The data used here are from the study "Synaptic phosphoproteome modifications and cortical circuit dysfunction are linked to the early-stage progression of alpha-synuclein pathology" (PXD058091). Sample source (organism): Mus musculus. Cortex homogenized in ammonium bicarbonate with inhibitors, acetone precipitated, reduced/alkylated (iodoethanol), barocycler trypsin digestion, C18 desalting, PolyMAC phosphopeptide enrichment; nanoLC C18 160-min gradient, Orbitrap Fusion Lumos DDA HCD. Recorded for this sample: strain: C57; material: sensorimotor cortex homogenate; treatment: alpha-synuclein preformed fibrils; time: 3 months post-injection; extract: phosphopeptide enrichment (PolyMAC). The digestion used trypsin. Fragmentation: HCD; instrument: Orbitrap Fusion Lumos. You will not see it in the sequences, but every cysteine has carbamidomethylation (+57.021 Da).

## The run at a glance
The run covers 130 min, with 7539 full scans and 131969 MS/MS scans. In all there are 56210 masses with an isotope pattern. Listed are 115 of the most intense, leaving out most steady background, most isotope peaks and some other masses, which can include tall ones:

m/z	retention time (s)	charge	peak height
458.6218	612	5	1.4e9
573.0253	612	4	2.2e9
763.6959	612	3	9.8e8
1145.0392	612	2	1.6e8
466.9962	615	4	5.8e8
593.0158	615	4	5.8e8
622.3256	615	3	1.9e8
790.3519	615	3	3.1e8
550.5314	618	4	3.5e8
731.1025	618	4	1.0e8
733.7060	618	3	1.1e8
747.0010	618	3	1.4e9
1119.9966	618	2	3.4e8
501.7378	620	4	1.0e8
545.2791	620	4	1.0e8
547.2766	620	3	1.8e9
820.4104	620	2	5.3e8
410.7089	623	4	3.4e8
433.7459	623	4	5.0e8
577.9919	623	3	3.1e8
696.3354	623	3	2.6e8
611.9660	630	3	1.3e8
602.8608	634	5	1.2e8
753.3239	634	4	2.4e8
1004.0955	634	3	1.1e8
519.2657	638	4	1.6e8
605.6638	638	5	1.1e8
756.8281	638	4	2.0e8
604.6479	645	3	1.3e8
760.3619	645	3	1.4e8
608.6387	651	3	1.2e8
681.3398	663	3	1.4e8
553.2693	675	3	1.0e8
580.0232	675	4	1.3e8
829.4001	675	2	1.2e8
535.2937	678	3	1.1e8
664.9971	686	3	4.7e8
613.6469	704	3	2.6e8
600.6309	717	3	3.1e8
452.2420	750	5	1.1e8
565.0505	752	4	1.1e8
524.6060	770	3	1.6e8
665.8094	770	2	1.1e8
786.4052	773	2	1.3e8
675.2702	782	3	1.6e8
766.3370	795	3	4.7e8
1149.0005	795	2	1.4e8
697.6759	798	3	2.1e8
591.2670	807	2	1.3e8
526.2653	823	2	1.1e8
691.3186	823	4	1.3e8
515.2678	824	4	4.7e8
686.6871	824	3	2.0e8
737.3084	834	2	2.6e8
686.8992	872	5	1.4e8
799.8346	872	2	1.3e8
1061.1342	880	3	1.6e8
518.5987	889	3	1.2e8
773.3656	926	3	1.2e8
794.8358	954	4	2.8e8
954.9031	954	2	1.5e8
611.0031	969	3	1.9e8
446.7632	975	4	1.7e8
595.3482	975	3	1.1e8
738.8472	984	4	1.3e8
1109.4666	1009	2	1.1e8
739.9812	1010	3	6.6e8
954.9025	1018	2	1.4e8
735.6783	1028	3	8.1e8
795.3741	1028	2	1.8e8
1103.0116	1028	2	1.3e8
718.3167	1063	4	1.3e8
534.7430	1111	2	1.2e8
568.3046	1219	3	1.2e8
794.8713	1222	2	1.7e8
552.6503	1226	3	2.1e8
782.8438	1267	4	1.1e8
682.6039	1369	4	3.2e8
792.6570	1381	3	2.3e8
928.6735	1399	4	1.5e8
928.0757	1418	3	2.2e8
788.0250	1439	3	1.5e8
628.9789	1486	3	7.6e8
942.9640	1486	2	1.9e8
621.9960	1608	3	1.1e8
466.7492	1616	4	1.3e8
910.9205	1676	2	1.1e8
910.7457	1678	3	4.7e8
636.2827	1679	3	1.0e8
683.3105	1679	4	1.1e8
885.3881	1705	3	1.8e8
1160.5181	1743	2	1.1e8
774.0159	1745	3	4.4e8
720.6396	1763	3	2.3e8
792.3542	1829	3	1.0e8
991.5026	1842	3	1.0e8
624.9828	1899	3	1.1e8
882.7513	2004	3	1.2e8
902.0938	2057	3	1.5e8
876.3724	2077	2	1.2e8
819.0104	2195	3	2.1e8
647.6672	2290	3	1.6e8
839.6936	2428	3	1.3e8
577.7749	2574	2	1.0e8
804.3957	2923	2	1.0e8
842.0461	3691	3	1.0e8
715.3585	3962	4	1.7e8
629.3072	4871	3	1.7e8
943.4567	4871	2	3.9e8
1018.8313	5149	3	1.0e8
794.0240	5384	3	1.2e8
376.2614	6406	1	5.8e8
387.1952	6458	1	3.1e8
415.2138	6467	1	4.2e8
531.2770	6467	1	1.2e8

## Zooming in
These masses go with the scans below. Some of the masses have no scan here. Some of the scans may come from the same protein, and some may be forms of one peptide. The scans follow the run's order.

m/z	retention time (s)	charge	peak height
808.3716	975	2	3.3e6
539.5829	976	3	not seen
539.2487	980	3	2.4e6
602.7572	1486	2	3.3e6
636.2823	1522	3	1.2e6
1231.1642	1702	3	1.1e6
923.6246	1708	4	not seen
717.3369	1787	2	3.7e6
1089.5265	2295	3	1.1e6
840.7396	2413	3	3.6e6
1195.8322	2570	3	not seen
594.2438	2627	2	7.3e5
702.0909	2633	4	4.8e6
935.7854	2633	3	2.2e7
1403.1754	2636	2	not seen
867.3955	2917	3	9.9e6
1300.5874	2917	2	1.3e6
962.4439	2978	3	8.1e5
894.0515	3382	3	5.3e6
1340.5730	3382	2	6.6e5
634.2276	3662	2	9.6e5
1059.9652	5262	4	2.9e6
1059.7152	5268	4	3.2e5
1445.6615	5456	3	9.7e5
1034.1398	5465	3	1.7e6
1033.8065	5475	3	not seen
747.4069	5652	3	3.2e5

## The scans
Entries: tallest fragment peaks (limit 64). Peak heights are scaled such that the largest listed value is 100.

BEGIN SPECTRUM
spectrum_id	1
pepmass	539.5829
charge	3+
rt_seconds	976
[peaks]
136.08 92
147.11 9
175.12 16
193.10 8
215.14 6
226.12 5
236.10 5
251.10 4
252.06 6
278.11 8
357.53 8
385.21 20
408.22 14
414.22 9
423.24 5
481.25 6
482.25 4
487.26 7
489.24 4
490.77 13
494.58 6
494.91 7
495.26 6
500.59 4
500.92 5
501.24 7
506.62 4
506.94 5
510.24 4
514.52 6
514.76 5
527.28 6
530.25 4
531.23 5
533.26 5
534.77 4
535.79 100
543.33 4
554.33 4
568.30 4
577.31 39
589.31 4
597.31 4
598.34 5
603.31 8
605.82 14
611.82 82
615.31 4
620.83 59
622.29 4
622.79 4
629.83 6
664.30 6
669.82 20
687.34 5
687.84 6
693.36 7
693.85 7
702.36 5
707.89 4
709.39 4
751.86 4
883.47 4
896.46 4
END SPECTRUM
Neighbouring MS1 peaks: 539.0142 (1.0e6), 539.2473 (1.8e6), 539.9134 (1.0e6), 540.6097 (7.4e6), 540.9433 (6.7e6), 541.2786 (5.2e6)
Fragment assignments: 136.08 (Y immonium); 175.12 (y1); 215.14 (TL internal); 226.12 (PQ internal); 251.10 (YS internal); 278.11 (b3); 414.22 (y7-H2O++); 423.24 (y7++); 487.26 (y8++); 501.24 (y12+++); 527.28 (y9-NH3++); 535.79 (y9++); 577.31 (y10-H3PO4++); 620.83 (y11-H3PO4++); 669.82 (y11++); 702.36 (y12-H3PO4++)
Possible peptides:
  GGYST(+79.97)PQTLANRDR as its M+1 isotope, fairly confident

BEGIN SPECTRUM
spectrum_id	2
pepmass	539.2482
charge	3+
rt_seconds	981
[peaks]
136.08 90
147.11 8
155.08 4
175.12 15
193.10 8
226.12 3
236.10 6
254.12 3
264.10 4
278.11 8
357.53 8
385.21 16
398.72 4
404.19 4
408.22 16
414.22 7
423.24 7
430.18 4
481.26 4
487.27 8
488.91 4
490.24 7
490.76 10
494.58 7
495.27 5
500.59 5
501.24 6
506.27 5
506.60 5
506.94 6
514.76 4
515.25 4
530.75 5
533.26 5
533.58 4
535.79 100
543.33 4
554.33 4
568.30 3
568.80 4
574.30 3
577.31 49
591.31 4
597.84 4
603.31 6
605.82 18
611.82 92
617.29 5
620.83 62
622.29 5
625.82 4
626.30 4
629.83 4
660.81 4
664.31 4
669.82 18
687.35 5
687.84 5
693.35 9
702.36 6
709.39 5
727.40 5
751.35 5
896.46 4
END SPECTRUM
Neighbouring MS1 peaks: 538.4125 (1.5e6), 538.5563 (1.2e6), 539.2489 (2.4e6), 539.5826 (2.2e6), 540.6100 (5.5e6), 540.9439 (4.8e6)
Fragment assignments: 136.08 (Y immonium); 175.12 (y1); 226.12 (PQ internal); 278.11 (b3); 423.24 (y7++); 487.27 (y8++); 535.79 (y9++); 577.31 (y10-H3PO4++); 617.29 (y10-H2O++); 620.83 (y11-H3PO4++); 626.30 (y10++); 660.81 (y11-H2O++); 669.82 (y11++); 702.36 (y12-H3PO4++); 751.35 (y12++)
Possible peptides:
  GGYST(+79.97)PQTLANRDR, confident

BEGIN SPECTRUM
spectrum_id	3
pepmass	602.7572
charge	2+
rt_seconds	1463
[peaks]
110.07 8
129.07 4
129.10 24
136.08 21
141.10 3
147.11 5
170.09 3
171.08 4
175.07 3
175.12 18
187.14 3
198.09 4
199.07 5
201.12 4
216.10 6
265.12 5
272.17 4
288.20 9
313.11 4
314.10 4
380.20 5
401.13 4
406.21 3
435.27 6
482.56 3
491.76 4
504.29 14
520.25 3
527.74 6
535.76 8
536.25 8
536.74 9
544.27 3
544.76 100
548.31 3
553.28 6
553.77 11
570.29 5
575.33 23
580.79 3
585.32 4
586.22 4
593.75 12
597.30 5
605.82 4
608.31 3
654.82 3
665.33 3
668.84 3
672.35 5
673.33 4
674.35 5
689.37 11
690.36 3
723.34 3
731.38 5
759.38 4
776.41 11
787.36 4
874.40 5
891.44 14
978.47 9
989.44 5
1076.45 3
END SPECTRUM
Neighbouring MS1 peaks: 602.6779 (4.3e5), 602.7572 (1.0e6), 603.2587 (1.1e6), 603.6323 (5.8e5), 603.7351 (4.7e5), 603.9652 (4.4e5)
Fragment assignments: 175.12 (y1); 198.09 (b2-H2O); 199.07 (b2-NH3); 216.10 (b2); 288.20 (y2); 313.11 (b3-H2O); 314.10 (b3-NH3); 401.13 (b4-NH3); 435.27 (y3); 504.29 (y4-H3PO4); 553.77 (parent-H3PO4++); 575.33 (y5-H3PO4); 586.22 (b6-NH3); 593.75 (parent-H2O++); 689.37 (y6-H3PO4); 776.41 (y7-H3PO4); 787.36 (y6); 874.40 (y7); 891.44 (y8-H3PO4); 978.47 (y9-H3PO4); 1076.45 (y9)
Possible peptides:
  QSDSNAS(+79.97)FLR, confident

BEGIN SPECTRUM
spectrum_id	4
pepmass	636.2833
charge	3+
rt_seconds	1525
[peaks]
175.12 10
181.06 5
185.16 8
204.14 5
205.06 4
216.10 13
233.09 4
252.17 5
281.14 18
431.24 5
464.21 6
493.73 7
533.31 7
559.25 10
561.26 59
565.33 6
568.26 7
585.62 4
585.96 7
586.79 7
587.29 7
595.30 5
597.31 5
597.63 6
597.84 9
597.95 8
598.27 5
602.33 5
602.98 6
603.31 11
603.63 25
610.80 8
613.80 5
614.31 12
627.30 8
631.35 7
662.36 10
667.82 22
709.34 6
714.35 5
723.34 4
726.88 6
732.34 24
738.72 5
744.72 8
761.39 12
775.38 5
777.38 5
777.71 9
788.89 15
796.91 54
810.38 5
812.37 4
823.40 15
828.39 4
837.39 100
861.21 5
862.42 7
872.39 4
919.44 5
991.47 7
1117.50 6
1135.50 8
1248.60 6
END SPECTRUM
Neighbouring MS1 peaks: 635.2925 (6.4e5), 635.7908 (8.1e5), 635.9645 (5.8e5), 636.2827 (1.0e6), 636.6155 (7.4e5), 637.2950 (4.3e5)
Fragment assignments: 175.12 (y1); 233.09 (b2-H3PO4); 281.14 (y5++); 464.21 (y4); 561.26 (y5); 568.26 (b11-H3PO4++); 610.80 (y11++); 667.82 (y13++); 723.34 (y14-H2O++); 732.34 (y14++); 788.89 (y15++); 823.40 (y16-H3PO4++); 862.42 (y8); 872.39 (y16++); 1135.50 (b11-H3PO4); 1248.60 (b12-H3PO4)
Possible peptides:
  YS(+79.97)LEGGRSDSTIPSSDR, confident

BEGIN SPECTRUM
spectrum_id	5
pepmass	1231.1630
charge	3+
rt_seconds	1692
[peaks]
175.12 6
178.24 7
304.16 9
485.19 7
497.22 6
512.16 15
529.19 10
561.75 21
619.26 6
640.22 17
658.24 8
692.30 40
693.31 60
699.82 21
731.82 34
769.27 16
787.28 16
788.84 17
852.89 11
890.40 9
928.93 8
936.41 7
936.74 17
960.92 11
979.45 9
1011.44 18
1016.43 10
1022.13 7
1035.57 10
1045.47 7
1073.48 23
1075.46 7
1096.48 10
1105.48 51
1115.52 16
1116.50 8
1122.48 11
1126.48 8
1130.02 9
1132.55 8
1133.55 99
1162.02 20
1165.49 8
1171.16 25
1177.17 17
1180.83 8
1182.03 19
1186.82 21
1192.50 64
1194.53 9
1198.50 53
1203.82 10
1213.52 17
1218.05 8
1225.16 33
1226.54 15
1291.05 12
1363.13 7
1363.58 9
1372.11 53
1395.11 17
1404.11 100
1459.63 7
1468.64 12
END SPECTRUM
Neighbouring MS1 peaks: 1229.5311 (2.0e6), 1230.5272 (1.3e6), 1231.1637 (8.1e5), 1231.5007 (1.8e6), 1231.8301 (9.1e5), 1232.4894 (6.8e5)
Fragment assignments: 175.12 (y1); 304.16 (y2); 497.22 (y7++); 561.75 (y8++); 619.26 (y9++); 658.24 (b6-H3PO4); 699.82 (y11-CH4SO++); 731.82 (y11++); 787.28 (b7-H3PO4); 788.84 (y12++); 852.89 (y13++); 960.92 (y15++); 979.45 (y16-CH4SO++); 1011.44 (y16++); 1073.48 (y18-CH4SO++); 1096.48 (y18-H2O++); 1105.48 (y18++); 1122.48 (y8); 1130.02 (y19-CH4SO++); 1162.02 (y19++); 1198.50 (parent-H3PO4+++); 1218.05 (y20-NH3++); 1225.16 (parent-H2O+++); 1226.54 (y20++); 1291.05 (y21++); 1372.11 (y23-CH4SO++); 1395.11 (y23-H2O++); 1404.11 (y23++); 1459.63 (y24-H2O++); 1468.64 (y24++)
Possible peptides:
  ESES(+79.97)DQEPEEEIGMTSEKNPQDEQERM(+15.99)EER, tentative
  ES(+79.97)ESDQEPEEEIGMTSEKNPQDEQERM(+15.99)EER, tentative

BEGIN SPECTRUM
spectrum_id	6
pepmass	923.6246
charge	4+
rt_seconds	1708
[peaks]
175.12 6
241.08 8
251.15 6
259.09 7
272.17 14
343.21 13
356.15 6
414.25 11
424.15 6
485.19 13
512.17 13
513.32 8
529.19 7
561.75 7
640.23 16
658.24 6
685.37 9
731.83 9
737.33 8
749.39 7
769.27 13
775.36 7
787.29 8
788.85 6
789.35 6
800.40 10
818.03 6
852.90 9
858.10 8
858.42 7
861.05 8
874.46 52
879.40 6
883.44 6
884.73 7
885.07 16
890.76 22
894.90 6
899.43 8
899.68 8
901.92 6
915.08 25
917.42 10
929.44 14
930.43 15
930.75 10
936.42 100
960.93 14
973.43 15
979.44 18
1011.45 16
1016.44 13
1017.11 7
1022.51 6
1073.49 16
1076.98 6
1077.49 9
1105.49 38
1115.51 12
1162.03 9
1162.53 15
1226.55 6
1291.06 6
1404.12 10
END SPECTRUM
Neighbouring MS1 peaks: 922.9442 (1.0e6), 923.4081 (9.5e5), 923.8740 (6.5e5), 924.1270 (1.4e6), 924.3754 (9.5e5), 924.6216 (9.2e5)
Fragment assignments: 175.12 (y1); 356.15 (EPE internal); 485.19 (EPEE internal); 561.75 (y8++); 658.24 (b6-H3PO4); 731.83 (y11++); 737.33 (y18+++); 787.29 (b7-H3PO4); 788.85 (y12++); 818.03 (y20+++); 852.90 (y13++); 861.05 (y21+++); 917.42 (y14++); 936.42 (y23+++); 960.93 (y15++); 979.44 (y24+++); 1011.45 (y16++); 1073.49 (y18-CH4SO++); 1076.98 (y17++); 1077.49 (y17++ isotope); 1105.49 (y18++); 1162.03 (y19++); 1162.53 (y19++ isotope); 1226.55 (y20++); 1291.06 (y21++); 1404.12 (y23++)
Possible peptides:
  ES(+79.97)ESDQEPEEEIGMTSEKNPQDEQERM(+15.99)EER, tentative
  ESES(+79.97)DQEPEEEIGMTSEKNPQDEQERM(+15.99)EER, tentative

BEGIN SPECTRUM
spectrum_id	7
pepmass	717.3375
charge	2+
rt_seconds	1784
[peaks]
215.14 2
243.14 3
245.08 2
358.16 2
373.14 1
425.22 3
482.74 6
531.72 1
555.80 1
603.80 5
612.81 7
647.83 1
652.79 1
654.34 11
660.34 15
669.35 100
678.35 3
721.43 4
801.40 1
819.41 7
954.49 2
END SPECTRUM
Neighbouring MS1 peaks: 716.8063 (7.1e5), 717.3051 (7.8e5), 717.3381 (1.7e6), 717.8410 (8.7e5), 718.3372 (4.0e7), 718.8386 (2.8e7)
Fragment assignments: 215.14 (a2); 243.14 (b2); 358.16 (b3); 721.43 (y7-H3PO4); 801.40 (y7-H2O); 819.41 (y7)
Possible peptides:
  LEDEQPPTLS(+79.97)PK, leaning
  LEDEQPPT(+79.97)LSPK, doubtful

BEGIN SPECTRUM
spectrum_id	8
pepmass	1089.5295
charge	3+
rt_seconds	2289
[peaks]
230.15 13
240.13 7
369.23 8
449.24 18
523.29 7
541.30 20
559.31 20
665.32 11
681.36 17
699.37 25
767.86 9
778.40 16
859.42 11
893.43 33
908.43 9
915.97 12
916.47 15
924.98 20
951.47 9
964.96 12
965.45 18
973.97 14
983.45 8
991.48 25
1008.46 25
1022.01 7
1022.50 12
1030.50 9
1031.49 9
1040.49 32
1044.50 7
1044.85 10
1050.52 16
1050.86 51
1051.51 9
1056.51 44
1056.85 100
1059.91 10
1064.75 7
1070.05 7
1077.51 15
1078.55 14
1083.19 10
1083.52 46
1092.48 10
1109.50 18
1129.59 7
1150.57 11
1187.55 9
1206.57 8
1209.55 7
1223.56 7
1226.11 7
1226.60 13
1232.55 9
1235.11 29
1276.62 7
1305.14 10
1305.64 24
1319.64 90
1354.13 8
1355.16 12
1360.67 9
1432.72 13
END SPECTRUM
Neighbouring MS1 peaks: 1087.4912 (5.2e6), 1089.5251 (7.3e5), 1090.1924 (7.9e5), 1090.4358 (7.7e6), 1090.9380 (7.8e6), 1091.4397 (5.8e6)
Fragment assignments: 230.15 (TK internal); 449.24 (y4); 541.30 (b5-H2O); 559.31 (b5); 665.32 (y6); 699.37 (b7-H2O); 778.40 (y7); 893.43 (y8); 908.43 (b16-H2O++); 924.98 (b17-H3PO4++); 964.96 (b17-H2O++); 965.45 (b17-NH3++); 973.97 (b17++); 1008.46 (y9); 1022.50 (b18++); 1030.50 (b10); 1083.19 (parent-H2O+++); 1083.52 (parent-NH3+++); 1092.48 (y10-NH3); 1109.50 (y10); 1226.11 (y22-H3PO4++); 1276.62 (y23-H3PO4++); 1305.14 (y24-H3PO4++); 1305.64 (y24-H3PO4++ isotope); 1319.64 (y12); 1354.13 (y24++); 1432.72 (y13)
Possible peptides:
  ETTKVGTPTDIHS(+79.97)EKELPITN(+0.98)DITDSSQK as its M+1 isotope, fairly confident

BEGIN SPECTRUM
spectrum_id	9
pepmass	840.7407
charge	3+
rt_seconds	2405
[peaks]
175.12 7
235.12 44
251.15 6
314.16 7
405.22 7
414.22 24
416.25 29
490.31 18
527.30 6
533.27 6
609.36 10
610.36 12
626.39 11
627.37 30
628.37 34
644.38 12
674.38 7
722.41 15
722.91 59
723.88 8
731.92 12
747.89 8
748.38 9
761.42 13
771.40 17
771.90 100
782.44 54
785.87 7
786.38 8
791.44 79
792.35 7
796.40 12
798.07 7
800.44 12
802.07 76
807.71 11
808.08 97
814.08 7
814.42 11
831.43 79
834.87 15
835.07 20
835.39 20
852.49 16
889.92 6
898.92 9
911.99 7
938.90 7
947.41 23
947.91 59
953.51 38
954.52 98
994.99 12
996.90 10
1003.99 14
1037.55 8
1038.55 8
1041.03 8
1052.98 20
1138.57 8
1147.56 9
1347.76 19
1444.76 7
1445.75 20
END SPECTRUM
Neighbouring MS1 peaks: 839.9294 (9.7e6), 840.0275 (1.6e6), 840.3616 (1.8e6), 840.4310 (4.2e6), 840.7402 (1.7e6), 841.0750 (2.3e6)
Fragment assignments: 416.25 (y4); 626.39 (y6); 761.42 (y14++); 785.87 (b15-H3PO4++); 786.38 (b15-H3PO4++ isotope); 808.08 (parent-H3PO4+++); 834.87 (b15++); 835.07 (parent-NH3+++); 852.49 (y8); 898.92 (b17-H3PO4++); 911.99 (y17++); 938.90 (b17-H2O++); 947.91 (b17++); 1003.99 (b19-H3PO4++); 1041.03 (y19++); 1052.98 (b19++); 1138.57 (b22-H3PO4++); 1147.56 (y22-H3PO4++)
Possible peptides:
  KGSS(+79.97)EESVDEDRGLVPEPLPTAK, tentative
  KGS(+79.97)SEESVDEDRGLVPEPLPTAK, tentative

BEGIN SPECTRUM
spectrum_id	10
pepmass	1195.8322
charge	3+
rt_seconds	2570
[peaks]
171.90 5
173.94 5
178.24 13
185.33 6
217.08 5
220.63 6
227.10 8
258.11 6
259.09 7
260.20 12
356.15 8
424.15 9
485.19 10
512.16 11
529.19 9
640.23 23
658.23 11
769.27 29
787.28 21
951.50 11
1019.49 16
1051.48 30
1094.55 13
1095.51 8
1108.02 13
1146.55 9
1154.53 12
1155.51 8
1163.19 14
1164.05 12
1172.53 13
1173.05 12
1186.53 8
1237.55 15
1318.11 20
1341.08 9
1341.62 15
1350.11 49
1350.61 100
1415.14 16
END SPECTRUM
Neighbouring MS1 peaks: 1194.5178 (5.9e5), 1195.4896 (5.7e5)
Fragment assignments: 217.08 (b2); 260.20 (y2); 356.15 (EPE internal); 658.23 (b6-H3PO4); 787.28 (b7-H3PO4); 1051.48 (y19++); 1094.55 (y10); 1108.02 (y20++); 1172.53 (y21++); 1318.11 (y24-CH4SO++); 1350.11 (y24++); 1350.61 (y24++ isotope)
Possible peptides:
  ESES(+79.97)DQEPEEEIGM(+15.99)TSEKNDETESTETSVLK as its M+2 isotope, leaning
  ES(+79.97)ESDQEPEEEIGM(+15.99)TSEKNDETESTETSVLK as its M+2 isotope, doubtful

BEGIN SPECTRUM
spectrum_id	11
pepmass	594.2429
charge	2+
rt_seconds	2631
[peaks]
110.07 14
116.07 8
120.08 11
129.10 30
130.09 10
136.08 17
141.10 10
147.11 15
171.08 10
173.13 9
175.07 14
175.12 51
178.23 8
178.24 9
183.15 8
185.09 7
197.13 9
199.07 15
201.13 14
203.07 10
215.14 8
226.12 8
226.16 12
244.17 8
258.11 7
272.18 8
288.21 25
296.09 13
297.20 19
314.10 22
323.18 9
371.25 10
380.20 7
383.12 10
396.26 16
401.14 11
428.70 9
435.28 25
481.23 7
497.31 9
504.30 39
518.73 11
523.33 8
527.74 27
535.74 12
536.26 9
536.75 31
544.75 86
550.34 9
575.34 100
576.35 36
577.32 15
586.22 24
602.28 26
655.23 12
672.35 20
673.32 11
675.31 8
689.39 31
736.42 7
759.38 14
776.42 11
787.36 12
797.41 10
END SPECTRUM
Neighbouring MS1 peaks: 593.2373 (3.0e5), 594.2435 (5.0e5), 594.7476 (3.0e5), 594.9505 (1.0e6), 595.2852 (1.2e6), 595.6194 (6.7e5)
Compared with scan 3, this peptide measures about 17.03 Da lighter. The peaks in common include scan 3's y1, y2, y3 and y6. Moved by the same mass: that scan's b2 to 199.07.
Fragment assignments: 120.08 (F immonium); 171.08 (a2); 175.07 (SD-CO internal); 175.12 (y1); 199.07 (b2); 203.07 (SD internal); 288.21 (y2); 296.09 (b3-H2O); 314.10 (b3); 383.12 (b4-H2O); 401.14 (b4); 435.28 (y3); 504.30 (y4-H3PO4); 575.34 (y5-H3PO4); 586.22 (b6); 602.28 (y4); 673.32 (y5); 689.39 (y6-H3PO4); 776.42 (y7-H3PO4); 787.36 (y6)
Possible peptides:
  (-17.03)-QSDSNAS(+79.97)FLR, confident

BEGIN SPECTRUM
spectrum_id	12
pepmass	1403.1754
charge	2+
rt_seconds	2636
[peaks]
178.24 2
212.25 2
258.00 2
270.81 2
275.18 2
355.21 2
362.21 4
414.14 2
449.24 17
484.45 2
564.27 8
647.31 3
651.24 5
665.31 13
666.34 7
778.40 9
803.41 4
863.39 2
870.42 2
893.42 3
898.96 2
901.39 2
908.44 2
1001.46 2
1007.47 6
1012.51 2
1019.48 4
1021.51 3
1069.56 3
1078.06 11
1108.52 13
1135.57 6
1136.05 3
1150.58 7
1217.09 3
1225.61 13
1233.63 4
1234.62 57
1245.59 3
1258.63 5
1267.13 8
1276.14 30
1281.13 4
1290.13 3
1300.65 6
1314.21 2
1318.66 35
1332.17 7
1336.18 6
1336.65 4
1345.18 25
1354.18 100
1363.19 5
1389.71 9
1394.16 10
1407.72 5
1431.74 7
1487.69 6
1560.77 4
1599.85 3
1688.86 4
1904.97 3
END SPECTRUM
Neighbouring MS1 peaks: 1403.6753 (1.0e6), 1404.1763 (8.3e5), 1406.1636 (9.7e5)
Fragment assignments: 275.18 (y2); 362.21 (y3); 449.24 (y4); 564.27 (y5); 651.24 (b6); 665.31 (y6); 666.34 (b7-H3PO4); 778.40 (y7); 803.41 (b8-H3PO4); 893.42 (y8); 901.39 (b8); 1007.47 (y9); 1012.51 (y18-H2O++); 1019.48 (b10-H3PO4); 1021.51 (y18++); 1078.06 (y19++); 1108.52 (y10); 1135.57 (y20++); 1217.09 (b23-H3PO4++); 1225.61 (y22-H2O++); 1234.62 (y22++); 1276.14 (y23-H3PO4++); 1281.13 (b24-H3PO4++); 1300.65 (y12-H2O); 1318.66 (y12); 1354.18 (parent-H3PO4++); 1389.71 (b13-H3PO4); 1394.16 (parent-H2O++); 1431.74 (y13); 1487.69 (b13); 1560.77 (y14); 1599.85 (b15-H3PO4); 1904.97 (y17)
Possible peptides:
  VGT(+79.97)PTDIHSEKELPITNDITDSSQK, fairly confident
  VGTPT(+79.97)DIHSEKELPITNDITDSSQK, doubtful

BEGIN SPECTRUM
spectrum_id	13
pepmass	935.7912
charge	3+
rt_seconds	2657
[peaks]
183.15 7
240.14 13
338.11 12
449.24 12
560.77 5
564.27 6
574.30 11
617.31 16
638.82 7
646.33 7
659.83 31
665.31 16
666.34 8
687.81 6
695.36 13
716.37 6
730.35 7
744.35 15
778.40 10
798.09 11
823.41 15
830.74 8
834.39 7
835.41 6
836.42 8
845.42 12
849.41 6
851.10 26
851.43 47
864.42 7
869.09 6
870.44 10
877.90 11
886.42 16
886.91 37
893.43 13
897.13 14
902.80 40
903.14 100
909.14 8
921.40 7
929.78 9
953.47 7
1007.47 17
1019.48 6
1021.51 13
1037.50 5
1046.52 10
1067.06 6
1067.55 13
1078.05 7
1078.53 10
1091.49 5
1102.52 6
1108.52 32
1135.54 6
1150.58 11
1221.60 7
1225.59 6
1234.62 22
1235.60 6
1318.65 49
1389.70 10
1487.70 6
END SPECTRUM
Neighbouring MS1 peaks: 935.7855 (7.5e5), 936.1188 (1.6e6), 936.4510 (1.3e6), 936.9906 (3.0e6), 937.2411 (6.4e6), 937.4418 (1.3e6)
The same neutral mass as scan 12, in a different charge state and at about the same time. Recurring here: scan 12's y7, y8, y9, y10, y12, y18++, y19++ and y22++.
Fragment assignments: 240.14 (b3-H3PO4); 338.11 (b3); 449.24 (y4); 564.27 (y5); 574.30 (b11-H3PO4++); 638.82 (b12-H3PO4++); 659.83 (y12++); 665.31 (y6); 666.34 (b7-H3PO4); 687.81 (b12++); 695.36 (b13-H3PO4++); 716.37 (y13++); 744.35 (b13++); 778.40 (y7); 823.41 (y22+++); 836.42 (y15-NH3++); 849.41 (b15++); 893.43 (y8); 903.14 (parent-H3PO4+++); 929.78 (parent-H2O+++); 1007.47 (y9); 1019.48 (b10-H3PO4); 1021.51 (y18++); 1078.05 (y19++); 1091.49 (y10-NH3); 1108.52 (y10); 1221.60 (y11); 1225.59 (y22-H2O++); 1234.62 (y22++); 1318.65 (y12); 1389.70 (b13-H3PO4); 1487.70 (b13)
Possible peptides:
  VGT(+79.97)PTDIHSEKELPITNDITDSSQK, fairly confident

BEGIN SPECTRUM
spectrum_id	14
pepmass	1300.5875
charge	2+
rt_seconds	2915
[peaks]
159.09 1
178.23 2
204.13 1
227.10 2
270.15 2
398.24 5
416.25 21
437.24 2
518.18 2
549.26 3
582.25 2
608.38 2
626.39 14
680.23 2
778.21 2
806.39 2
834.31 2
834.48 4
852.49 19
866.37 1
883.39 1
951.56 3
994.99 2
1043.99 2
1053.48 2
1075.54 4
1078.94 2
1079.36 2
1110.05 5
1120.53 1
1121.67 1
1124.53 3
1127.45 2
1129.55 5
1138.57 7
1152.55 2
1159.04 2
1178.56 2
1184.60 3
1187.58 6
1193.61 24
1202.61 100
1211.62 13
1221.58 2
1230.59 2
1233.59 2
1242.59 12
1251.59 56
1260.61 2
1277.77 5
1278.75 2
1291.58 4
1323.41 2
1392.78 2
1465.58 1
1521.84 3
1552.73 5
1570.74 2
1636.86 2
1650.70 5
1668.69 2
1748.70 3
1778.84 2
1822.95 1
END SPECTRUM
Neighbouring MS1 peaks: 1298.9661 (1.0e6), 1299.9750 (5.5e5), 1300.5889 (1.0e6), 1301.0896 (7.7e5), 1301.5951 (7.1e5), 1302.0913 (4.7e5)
Fragment assignments: 227.10 (PE internal); 270.15 (PTA internal); 398.24 (y4-H2O); 416.25 (y4); 437.24 (PEPL internal); 608.38 (y6-H2O); 626.39 (y6); 680.23 (b6-H3PO4); 778.21 (b6); 834.48 (y8-H2O); 852.49 (y8); 951.56 (y9); 1043.99 (b19-H3PO4++); 1075.54 (y20-H3PO4++); 1079.36 (b9); 1121.67 (y11); 1124.53 (y20++); 1159.04 (y21-H3PO4++); 1178.56 (b22-H3PO4++); 1251.59 (parent-H3PO4++); 1277.77 (y12); 1291.58 (parent-H2O++); 1323.41 (b11); 1392.78 (y13); 1521.84 (y14); 1636.86 (y15); 1650.70 (b15-H3PO4); 1748.70 (b15); 1822.95 (y17)
Possible peptides:
  KGS(+79.97)S(+79.97)EESVDEDRGLVPEPLPTAK, confident

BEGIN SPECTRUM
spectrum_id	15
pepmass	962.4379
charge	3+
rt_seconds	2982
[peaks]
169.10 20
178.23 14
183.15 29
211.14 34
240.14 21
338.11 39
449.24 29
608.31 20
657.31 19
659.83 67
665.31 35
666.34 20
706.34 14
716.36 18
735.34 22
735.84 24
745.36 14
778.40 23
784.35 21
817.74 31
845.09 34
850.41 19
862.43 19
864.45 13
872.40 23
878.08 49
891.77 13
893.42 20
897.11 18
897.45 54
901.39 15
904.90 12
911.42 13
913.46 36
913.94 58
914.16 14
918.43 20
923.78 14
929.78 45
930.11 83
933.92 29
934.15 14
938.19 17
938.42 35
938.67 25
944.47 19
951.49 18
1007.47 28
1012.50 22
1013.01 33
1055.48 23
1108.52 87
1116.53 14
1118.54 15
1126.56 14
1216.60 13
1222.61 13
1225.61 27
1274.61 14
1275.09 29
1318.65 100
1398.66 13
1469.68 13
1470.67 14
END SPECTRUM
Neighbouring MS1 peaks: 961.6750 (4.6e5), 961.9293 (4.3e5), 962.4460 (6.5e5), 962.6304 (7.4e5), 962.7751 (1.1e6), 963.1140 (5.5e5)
Against scan 13, this peptide measures about 79.94 Da heavier. Shared peaks include scan 13's y6, y7, y8, y9, y10, y12, y12++ and y13++. Shifted by that mass, divided by the ion's charge: that scan's y22++ to 1274.61.
Fragment assignments: 240.14 (b3-H3PO4); 338.11 (b3); 449.24 (y4); 659.83 (y12++); 665.31 (y6); 666.34 (b7-H3PO4); 716.36 (y13++); 735.34 (b13-H3PO4++); 735.84 (b13-H3PO4++ isotope); 778.40 (y7); 893.42 (y8); 901.39 (b8); 929.78 (parent-H3PO4+++); 930.11 (parent-H3PO4+++ isotope); 1007.47 (y9); 1012.50 (y18-H3PO4++); 1108.52 (y10); 1126.56 (y20-H3PO4++); 1225.61 (y22-H3PO4++); 1274.61 (y22++); 1318.65 (y12); 1469.68 (b13-H3PO4); 1470.67 (b13-H3PO4 isotope)
Possible peptides:
  VGT(+79.97)PTDIHS(+79.97)EKELPITNDITDSSQK, confident

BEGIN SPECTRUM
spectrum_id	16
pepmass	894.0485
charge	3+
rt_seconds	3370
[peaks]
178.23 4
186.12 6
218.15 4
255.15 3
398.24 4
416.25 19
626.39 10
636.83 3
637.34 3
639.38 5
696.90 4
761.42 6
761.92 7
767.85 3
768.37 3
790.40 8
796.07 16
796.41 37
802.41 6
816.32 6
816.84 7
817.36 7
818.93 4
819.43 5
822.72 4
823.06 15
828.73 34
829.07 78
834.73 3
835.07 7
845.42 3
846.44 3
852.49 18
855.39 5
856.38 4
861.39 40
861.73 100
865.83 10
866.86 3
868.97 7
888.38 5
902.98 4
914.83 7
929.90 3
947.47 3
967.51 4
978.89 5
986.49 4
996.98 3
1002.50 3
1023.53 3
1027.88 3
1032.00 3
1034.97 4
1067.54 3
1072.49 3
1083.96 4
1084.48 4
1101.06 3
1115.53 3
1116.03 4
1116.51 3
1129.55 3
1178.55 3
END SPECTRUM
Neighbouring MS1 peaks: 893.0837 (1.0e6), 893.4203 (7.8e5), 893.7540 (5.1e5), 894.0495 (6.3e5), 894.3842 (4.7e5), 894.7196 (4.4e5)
Relative to scan 14, the neutral mass is about 79.96 Da heavier. Shared peaks include scan 14's y4, y6 and y8.
Fragment assignments: 186.12 (b2); 218.15 (y2); 255.15 (b3-H3PO4); 398.24 (y4-H2O); 416.25 (y4); 626.39 (y6); 639.38 (y12++); 696.90 (y13++); 761.42 (y14++); 761.92 (y14++ isotope); 816.32 (b14-H3PO4++); 818.93 (y15++); 819.43 (y15++ isotope); 852.49 (y8); 861.39 (parent-H3PO4+++); 861.73 (parent-H3PO4+++ isotope); 865.83 (b15-H3PO4++); 888.38 (parent-NH3+++); 902.98 (y17-H3PO4++); 914.83 (b15++); 967.51 (y18-H3PO4++); 978.89 (b17-H3PO4++); 1027.88 (b17++); 1072.49 (y19-NH3++); 1083.96 (b19-H3PO4++); 1115.53 (y20-H3PO4++); 1116.03 (y20-H3PO4++ isotope)
Possible peptides:
  KGS(+79.97)S(+79.97)EES(+79.97)VDEDRGLVPEPLPTAK, fairly confident

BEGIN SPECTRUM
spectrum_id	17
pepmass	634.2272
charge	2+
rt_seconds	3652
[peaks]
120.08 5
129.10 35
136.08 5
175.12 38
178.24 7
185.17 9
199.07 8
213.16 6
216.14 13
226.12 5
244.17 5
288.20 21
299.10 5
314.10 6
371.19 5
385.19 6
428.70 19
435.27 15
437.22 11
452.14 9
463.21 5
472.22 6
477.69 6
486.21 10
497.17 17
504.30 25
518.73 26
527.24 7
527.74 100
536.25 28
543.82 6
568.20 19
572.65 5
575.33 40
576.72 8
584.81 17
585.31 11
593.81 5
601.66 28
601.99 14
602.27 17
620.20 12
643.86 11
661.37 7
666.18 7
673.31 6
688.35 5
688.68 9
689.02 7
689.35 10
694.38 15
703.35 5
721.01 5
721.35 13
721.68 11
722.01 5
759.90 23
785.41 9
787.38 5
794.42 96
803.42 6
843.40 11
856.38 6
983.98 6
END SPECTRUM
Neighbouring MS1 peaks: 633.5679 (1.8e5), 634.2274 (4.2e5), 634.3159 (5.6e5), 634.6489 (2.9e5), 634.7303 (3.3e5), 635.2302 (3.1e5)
Against scan 11, the neutral mass is about 79.97 Da heavier. The peaks in common include that scan's b2, b3, y1, y2, y3, y4 and y5. Moved by the same mass: that scan's b6 to 666.18.
Fragment assignments: 120.08 (F immonium); 175.12 (y1); 199.07 (b2); 288.20 (y2); 314.10 (b3); 435.27 (y3); 486.21 (y8-H3PO4++); 497.17 (b5-H3PO4); 504.30 (y4-H3PO4); 568.20 (b6-H3PO4); 575.33 (y5-H3PO4); 602.27 (y4); 666.18 (b6); 673.31 (y5); 856.38 (y7-H3PO4)
Possible peptides:
  (-17.03)-QSDS(+79.97)NAS(+79.97)FLR, confident

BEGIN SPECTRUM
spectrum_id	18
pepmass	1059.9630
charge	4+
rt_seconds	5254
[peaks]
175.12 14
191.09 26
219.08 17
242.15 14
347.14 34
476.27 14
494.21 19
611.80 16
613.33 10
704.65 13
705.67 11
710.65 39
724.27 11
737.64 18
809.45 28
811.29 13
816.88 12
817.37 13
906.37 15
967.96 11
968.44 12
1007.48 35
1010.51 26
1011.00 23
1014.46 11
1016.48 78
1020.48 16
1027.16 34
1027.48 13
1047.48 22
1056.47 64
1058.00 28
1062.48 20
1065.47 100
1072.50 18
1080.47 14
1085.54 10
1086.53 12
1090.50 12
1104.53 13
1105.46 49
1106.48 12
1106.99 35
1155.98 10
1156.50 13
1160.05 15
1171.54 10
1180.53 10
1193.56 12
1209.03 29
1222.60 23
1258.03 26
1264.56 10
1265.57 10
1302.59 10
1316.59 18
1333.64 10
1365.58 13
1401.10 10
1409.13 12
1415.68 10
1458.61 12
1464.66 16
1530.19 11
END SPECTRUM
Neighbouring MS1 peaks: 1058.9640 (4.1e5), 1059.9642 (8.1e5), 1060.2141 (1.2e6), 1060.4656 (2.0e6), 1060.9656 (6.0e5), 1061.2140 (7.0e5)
Fragment assignments: 175.12 (y1); 191.09 (a2); 219.08 (b2); 242.15 (LQ internal); 347.14 (b3); 476.27 (y4); 494.21 (b4); 611.80 (y11++); 613.33 (y5); 710.65 (y19+++); 724.27 (b6); 809.45 (y7); 811.29 (b7); 816.88 (y14++); 906.37 (b8-H2O); 967.96 (y18-H3PO4++); 968.44 (y17++); 1010.51 (y9); 1016.48 (y19-H3PO4++); 1056.47 (y19-H2O++); 1062.48 (b10-H2O); 1065.47 (y19++); 1080.47 (b10); 1106.99 (y20-H3PO4++); 1155.98 (y20++); 1171.54 (y32+++); 1180.53 (y21-H3PO4++); 1193.56 (b11); 1209.03 (y22-H3PO4++); 1222.60 (y11); 1258.03 (y22++); 1316.59 (y24-H3PO4++); 1365.58 (y24++); 1409.13 (y26-H3PO4++); 1458.61 (y13-H2O)
Possible peptides:
  SMQFDDSIGVLQANSQGFT(+79.97)PPGMDRSS(+79.97)PDNSPVHGMLR as its M+1 isotope, leaning
  SMQFDDSIGVLQANSQGFT(+79.97)PPGMDRS(+79.97)SPDNSPVHGMLR as its M+1 isotope, doubtful

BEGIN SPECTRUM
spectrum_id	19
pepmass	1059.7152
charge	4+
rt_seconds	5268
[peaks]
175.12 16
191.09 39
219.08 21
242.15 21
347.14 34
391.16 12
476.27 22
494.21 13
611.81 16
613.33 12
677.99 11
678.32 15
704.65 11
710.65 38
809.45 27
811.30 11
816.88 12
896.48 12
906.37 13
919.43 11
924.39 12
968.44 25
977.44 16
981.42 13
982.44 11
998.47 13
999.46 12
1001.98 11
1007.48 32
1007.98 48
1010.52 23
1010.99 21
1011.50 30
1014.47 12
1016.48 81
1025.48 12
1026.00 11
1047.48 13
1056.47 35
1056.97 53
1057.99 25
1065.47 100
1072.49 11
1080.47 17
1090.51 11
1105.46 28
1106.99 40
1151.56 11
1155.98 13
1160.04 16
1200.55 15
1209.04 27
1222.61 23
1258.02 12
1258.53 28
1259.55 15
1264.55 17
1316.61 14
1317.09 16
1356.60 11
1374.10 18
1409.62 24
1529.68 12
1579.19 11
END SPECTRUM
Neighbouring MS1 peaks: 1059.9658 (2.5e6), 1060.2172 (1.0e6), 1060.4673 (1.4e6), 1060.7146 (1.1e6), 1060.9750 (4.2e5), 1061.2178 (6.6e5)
Fragment assignments: 175.12 (y1); 191.09 (a2); 219.08 (b2); 242.15 (LQ internal); 347.14 (b3); 391.16 (QFD internal); 476.27 (y4); 494.21 (b4); 611.81 (y11++); 613.33 (y5); 710.65 (y19+++); 809.45 (y7); 811.30 (b7); 816.88 (y14++); 896.48 (y8); 906.37 (b8-H2O); 919.43 (y17-H3PO4++); 924.39 (b8); 981.42 (b9); 1010.52 (y9); 1016.48 (y19-H3PO4++); 1056.47 (y19-H2O++); 1056.97 (y19-NH3++); 1065.47 (y19++); 1080.47 (b10); 1106.99 (y20-H3PO4++); 1155.98 (y20++); 1209.04 (y22-H3PO4++); 1222.61 (y11); 1258.02 (y22++); 1258.53 (y22++ isotope); 1529.68 (y28-H3PO4++)
Possible peptides:
  SMQFDDSIGVLQANSQGFT(+79.97)PPGMDRSS(+79.97)PDNSPVHGMLR, fairly confident
  SMQFDDSIGVLQANSQGFT(+79.97)PPGMDRS(+79.97)SPDNSPVHGMLR, doubtful

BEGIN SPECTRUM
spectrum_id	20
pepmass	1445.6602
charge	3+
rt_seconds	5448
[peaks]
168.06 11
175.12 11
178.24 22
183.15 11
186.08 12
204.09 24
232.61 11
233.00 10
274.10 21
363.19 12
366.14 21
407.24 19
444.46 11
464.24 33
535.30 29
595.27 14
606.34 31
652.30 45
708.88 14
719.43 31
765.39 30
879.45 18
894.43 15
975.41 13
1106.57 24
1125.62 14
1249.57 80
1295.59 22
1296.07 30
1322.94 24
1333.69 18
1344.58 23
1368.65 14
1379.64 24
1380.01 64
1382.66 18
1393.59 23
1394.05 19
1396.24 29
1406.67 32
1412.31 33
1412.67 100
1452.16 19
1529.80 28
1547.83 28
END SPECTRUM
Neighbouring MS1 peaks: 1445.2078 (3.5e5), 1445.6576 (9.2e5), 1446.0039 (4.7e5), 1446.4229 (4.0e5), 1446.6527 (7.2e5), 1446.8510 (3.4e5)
Fragment assignments: 363.19 (y3); 407.24 (b4); 464.24 (y4); 535.30 (b5); 595.27 (y5); 606.34 (b6); 652.30 (y6); 708.88 (b13-H2O++); 719.43 (b7); 765.39 (y7); 879.45 (b8); 894.43 (y8); 1106.57 (b10); 1249.57 (y11); 1296.07 (y22-H3PO4++); 1333.69 (b12); 1344.58 (y23-H3PO4++); 1412.31 (parent-H3PO4+++); 1547.83 (b14)
Possible peptides:
  GLVHQAICNLNITLPIYAKES(+79.97)ES(+79.97)DQEPEEEIGMTSEK as its M+2 isotope, tentative
  GLVHQAICNLNITLPIY(+79.97)AKESES(+79.97)DQEPEEEIGMTSEK as its M+2 isotope, doubtful
  GLVHQAICNLNITLPIY(+79.97)AKES(+79.97)ESDQEPEEEIGMTSEK as its M+2 isotope, doubtful
  GLVHQAICNLNIT(+79.97)LPIYAKESES(+79.97)DQEPEEEIGMTSEK as its M+2 isotope, doubtful

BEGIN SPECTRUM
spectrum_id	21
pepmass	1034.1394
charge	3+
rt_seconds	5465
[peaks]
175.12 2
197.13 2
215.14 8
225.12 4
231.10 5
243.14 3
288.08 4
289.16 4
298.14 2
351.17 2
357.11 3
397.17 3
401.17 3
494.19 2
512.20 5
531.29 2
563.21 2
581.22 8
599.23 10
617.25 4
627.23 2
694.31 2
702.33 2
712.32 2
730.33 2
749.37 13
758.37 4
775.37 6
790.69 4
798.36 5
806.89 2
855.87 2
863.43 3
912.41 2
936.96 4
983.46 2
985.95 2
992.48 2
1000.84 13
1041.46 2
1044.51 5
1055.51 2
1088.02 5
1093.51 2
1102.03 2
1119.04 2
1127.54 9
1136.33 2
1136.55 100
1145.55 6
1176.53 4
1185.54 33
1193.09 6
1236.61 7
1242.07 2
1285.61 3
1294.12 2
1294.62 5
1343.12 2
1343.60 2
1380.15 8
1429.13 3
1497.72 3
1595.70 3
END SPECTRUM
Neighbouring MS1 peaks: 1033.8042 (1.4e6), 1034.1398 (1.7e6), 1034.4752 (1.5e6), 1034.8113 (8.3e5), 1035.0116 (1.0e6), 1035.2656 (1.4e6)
Fragment assignments: 175.12 (y1); 215.14 (a2); 225.12 (b2-H2O); 243.14 (b2); 288.08 (GDD internal); 289.16 (y3); 397.17 (b4-H2O); 401.17 (LGDD internal); 512.20 (b5-H2O); 531.29 (y5); 599.23 (b6-H2O); 617.25 (b6); 702.33 (a7); 712.32 (b7-H2O); 730.33 (b7); 749.37 (y13-H3PO4++); 798.36 (y13++); 806.89 (y14-H3PO4++); 855.87 (y14++); 863.43 (y15-H3PO4++); 912.41 (y15++); 936.96 (y16-H3PO4++); 985.95 (y16++); 1041.46 (y17-NH3++); 1044.51 (y18-H3PO4++); 1088.02 (y19-H3PO4++); 1093.51 (y18++); 1136.55 (y20-H3PO4++); 1176.53 (y20-H2O++); 1185.54 (y20++); 1193.09 (y21-H3PO4++); 1236.61 (y22-H3PO4++); 1242.07 (y21++); 1285.61 (y22++); 1294.12 (y23-H3PO4++); 1294.62 (y23-H3PO4++ isotope); 1343.12 (y23++); 1380.15 (y25-H3PO4++); 1429.13 (y25++); 1497.72 (y13-H3PO4); 1595.70 (y13)
Possible peptides:
  ELGDDSLPSSQFLDGMNYLRYS(+79.97)LEGGR as its M+1 isotope, confident

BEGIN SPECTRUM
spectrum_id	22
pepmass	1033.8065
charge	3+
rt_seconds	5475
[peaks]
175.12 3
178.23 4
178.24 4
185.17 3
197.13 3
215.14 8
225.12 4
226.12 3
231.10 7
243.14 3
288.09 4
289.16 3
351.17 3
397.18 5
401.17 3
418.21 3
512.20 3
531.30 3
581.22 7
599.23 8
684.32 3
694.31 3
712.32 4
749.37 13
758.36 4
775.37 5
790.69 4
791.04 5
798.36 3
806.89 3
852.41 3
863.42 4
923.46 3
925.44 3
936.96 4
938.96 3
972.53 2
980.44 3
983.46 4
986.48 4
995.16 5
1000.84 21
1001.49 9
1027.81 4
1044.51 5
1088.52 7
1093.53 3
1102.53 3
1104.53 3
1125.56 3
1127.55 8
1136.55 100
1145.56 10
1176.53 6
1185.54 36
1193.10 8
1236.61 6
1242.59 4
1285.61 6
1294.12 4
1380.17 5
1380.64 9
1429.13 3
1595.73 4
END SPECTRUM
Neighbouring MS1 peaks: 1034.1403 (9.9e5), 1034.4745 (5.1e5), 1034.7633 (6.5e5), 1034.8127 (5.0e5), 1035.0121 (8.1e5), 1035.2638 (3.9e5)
Fragment assignments: 175.12 (y1); 215.14 (a2); 225.12 (b2-H2O); 243.14 (b2); 288.09 (GDD internal); 289.16 (y3); 397.18 (b4-H2O); 401.17 (y4-NH3); 418.21 (y4); 512.20 (b5-H2O); 531.30 (y5); 599.23 (b6-H2O); 712.32 (b7-H2O); 749.37 (y13-H3PO4++); 798.36 (y13++); 806.89 (y14-H3PO4++); 863.42 (y15-H3PO4++); 936.96 (y16-H3PO4++); 1027.81 (parent-H2O+++); 1044.51 (y18-H3PO4++); 1136.55 (y20-H3PO4++); 1176.53 (y20-H2O++); 1185.54 (y20++); 1193.10 (y21-H3PO4++); 1236.61 (y22-H3PO4++); 1285.61 (y22++); 1294.12 (y23-H3PO4++); 1380.17 (y25-H3PO4++); 1429.13 (y25++); 1595.73 (y13)
Possible peptides:
  ELGDDSLPSSQFLDGMNYLRYS(+79.97)LEGGR, confident

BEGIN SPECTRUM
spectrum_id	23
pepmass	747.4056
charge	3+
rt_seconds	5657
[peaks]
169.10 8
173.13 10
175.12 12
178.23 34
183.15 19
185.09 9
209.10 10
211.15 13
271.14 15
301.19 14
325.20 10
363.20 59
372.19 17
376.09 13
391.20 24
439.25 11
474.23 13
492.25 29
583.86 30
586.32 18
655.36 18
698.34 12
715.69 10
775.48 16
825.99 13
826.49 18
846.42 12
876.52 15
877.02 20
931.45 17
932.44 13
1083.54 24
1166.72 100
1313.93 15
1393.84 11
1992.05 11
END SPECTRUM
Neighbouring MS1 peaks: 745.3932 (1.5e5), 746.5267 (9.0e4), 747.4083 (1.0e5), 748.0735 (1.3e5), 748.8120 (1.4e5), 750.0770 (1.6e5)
Fragment assignments: 209.10 (b2); 271.14 (GVN internal); 301.19 (y3); 372.19 (TGVN internal); 376.09 (b3); 391.20 (b4-H3PO4); 492.25 (b5-H3PO4); 583.86 (y11++); 775.48 (y15++); 825.99 (y16++); 826.49 (y16++ isotope); 876.52 (y17++); 877.02 (y17++ isotope); 1166.72 (y11); 1393.84 (y13)
Possible peptides:
  (-17.03)-QPS(+79.97)ITTGVNIPIITELAKPGK, fairly confident

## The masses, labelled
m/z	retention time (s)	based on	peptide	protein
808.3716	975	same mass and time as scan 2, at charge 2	GGYST(+79.97)PQTLANRDR	Kcnma1
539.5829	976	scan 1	GGYST(+79.97)PQTLANRDR as its M+1 isotope	Kcnma1
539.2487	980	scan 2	GGYST(+79.97)PQTLANRDR	Kcnma1
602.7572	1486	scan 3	QSDSNAS(+79.97)FLR	a variant or close relative of Ank2
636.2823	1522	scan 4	YS(+79.97)LEGGRSDSTIPSSDR	a variant or close relative of Ank2
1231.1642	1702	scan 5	ESES(+79.97)DQEPEEEIGMTSEKNPQDEQERM(+15.99)EER (site uncertain)	a variant or close relative of Ank2
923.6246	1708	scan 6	ES(+79.97)ESDQEPEEEIGMTSEKNPQDEQERM(+15.99)EER (site uncertain)	a variant or close relative of Ank2
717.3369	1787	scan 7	LEDEQPPTLS(+79.97)PK (site uncertain)	Kcnma1
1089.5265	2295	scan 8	ETTKVGTPTDIHS(+79.97)EKELPITN(+0.98)DITDSSQK as its M+1 isotope	Ank2
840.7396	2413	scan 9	KGSS(+79.97)EESVDEDRGLVPEPLPTAK (site uncertain)	Ank2
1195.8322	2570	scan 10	ESES(+79.97)DQEPEEEIGM(+15.99)TSEKNDETESTETSVLK as its M+2 isotope (site uncertain)	Ank2
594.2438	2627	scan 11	(-17.03)-QSDSNAS(+79.97)FLR	a variant or close relative of Ank2
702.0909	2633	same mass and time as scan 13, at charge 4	VGT(+79.97)PTDIHSEKELPITNDITDSSQK	Ank2
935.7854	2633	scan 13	VGT(+79.97)PTDIHSEKELPITNDITDSSQK	Ank2
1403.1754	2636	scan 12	VGT(+79.97)PTDIHSEKELPITNDITDSSQK (site uncertain)	Ank2
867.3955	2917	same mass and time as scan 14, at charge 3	KGS(+79.97)S(+79.97)EESVDEDRGLVPEPLPTAK	Ank2
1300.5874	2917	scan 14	KGS(+79.97)S(+79.97)EESVDEDRGLVPEPLPTAK	Ank2
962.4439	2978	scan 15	VGT(+79.97)PTDIHS(+79.97)EKELPITNDITDSSQK	Ank2
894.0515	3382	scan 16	KGS(+79.97)S(+79.97)EES(+79.97)VDEDRGLVPEPLPTAK	Ank2
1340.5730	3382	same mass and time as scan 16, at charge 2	KGS(+79.97)S(+79.97)EES(+79.97)VDEDRGLVPEPLPTAK	Ank2
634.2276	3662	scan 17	(-17.03)-QSDS(+79.97)NAS(+79.97)FLR	a variant or close relative of Ank2
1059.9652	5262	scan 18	SMQFDDSIGVLQANSQGFT(+79.97)PPGMDRSS(+79.97)PDNSPVHGMLR as its M+1 isotope (site uncertain)	Kcnma1
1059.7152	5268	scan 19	SMQFDDSIGVLQANSQGFT(+79.97)PPGMDRSS(+79.97)PDNSPVHGMLR (site uncertain)	Kcnma1
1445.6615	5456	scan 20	GLVHQAICNLNITLPIYAKES(+79.97)ES(+79.97)DQEPEEEIGMTSEK as its M+2 isotope (only a guess)	Ank2, if the peptide is right
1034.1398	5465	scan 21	ELGDDSLPSSQFLDGMNYLRYS(+79.97)LEGGR as its M+1 isotope	Ank2
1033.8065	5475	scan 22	ELGDDSLPSSQFLDGMNYLRYS(+79.97)LEGGR	Ank2
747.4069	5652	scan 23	(-17.03)-QPS(+79.97)ITTGVNIPIITELAKPGK	Kcnma1

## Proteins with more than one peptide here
- Scans 1, 2, 7, 18, 19 and 23: 4 peptides of Calcium-activated potassium channel subunit alpha-1 (Kcnma1, Q08460). These scans cover residues 702-713, 898-956 and 1057-1070 of its 1209 residues.
- Scans 3, 4, 5, 6, 8, 9, 10, 11, 12, 13, 14, 15, 16, 17, 21 and 22: 8 peptides of Ankyrin-2 (Ank2, Q8C8R3) or of its close relatives. Scan 20 may belong here too.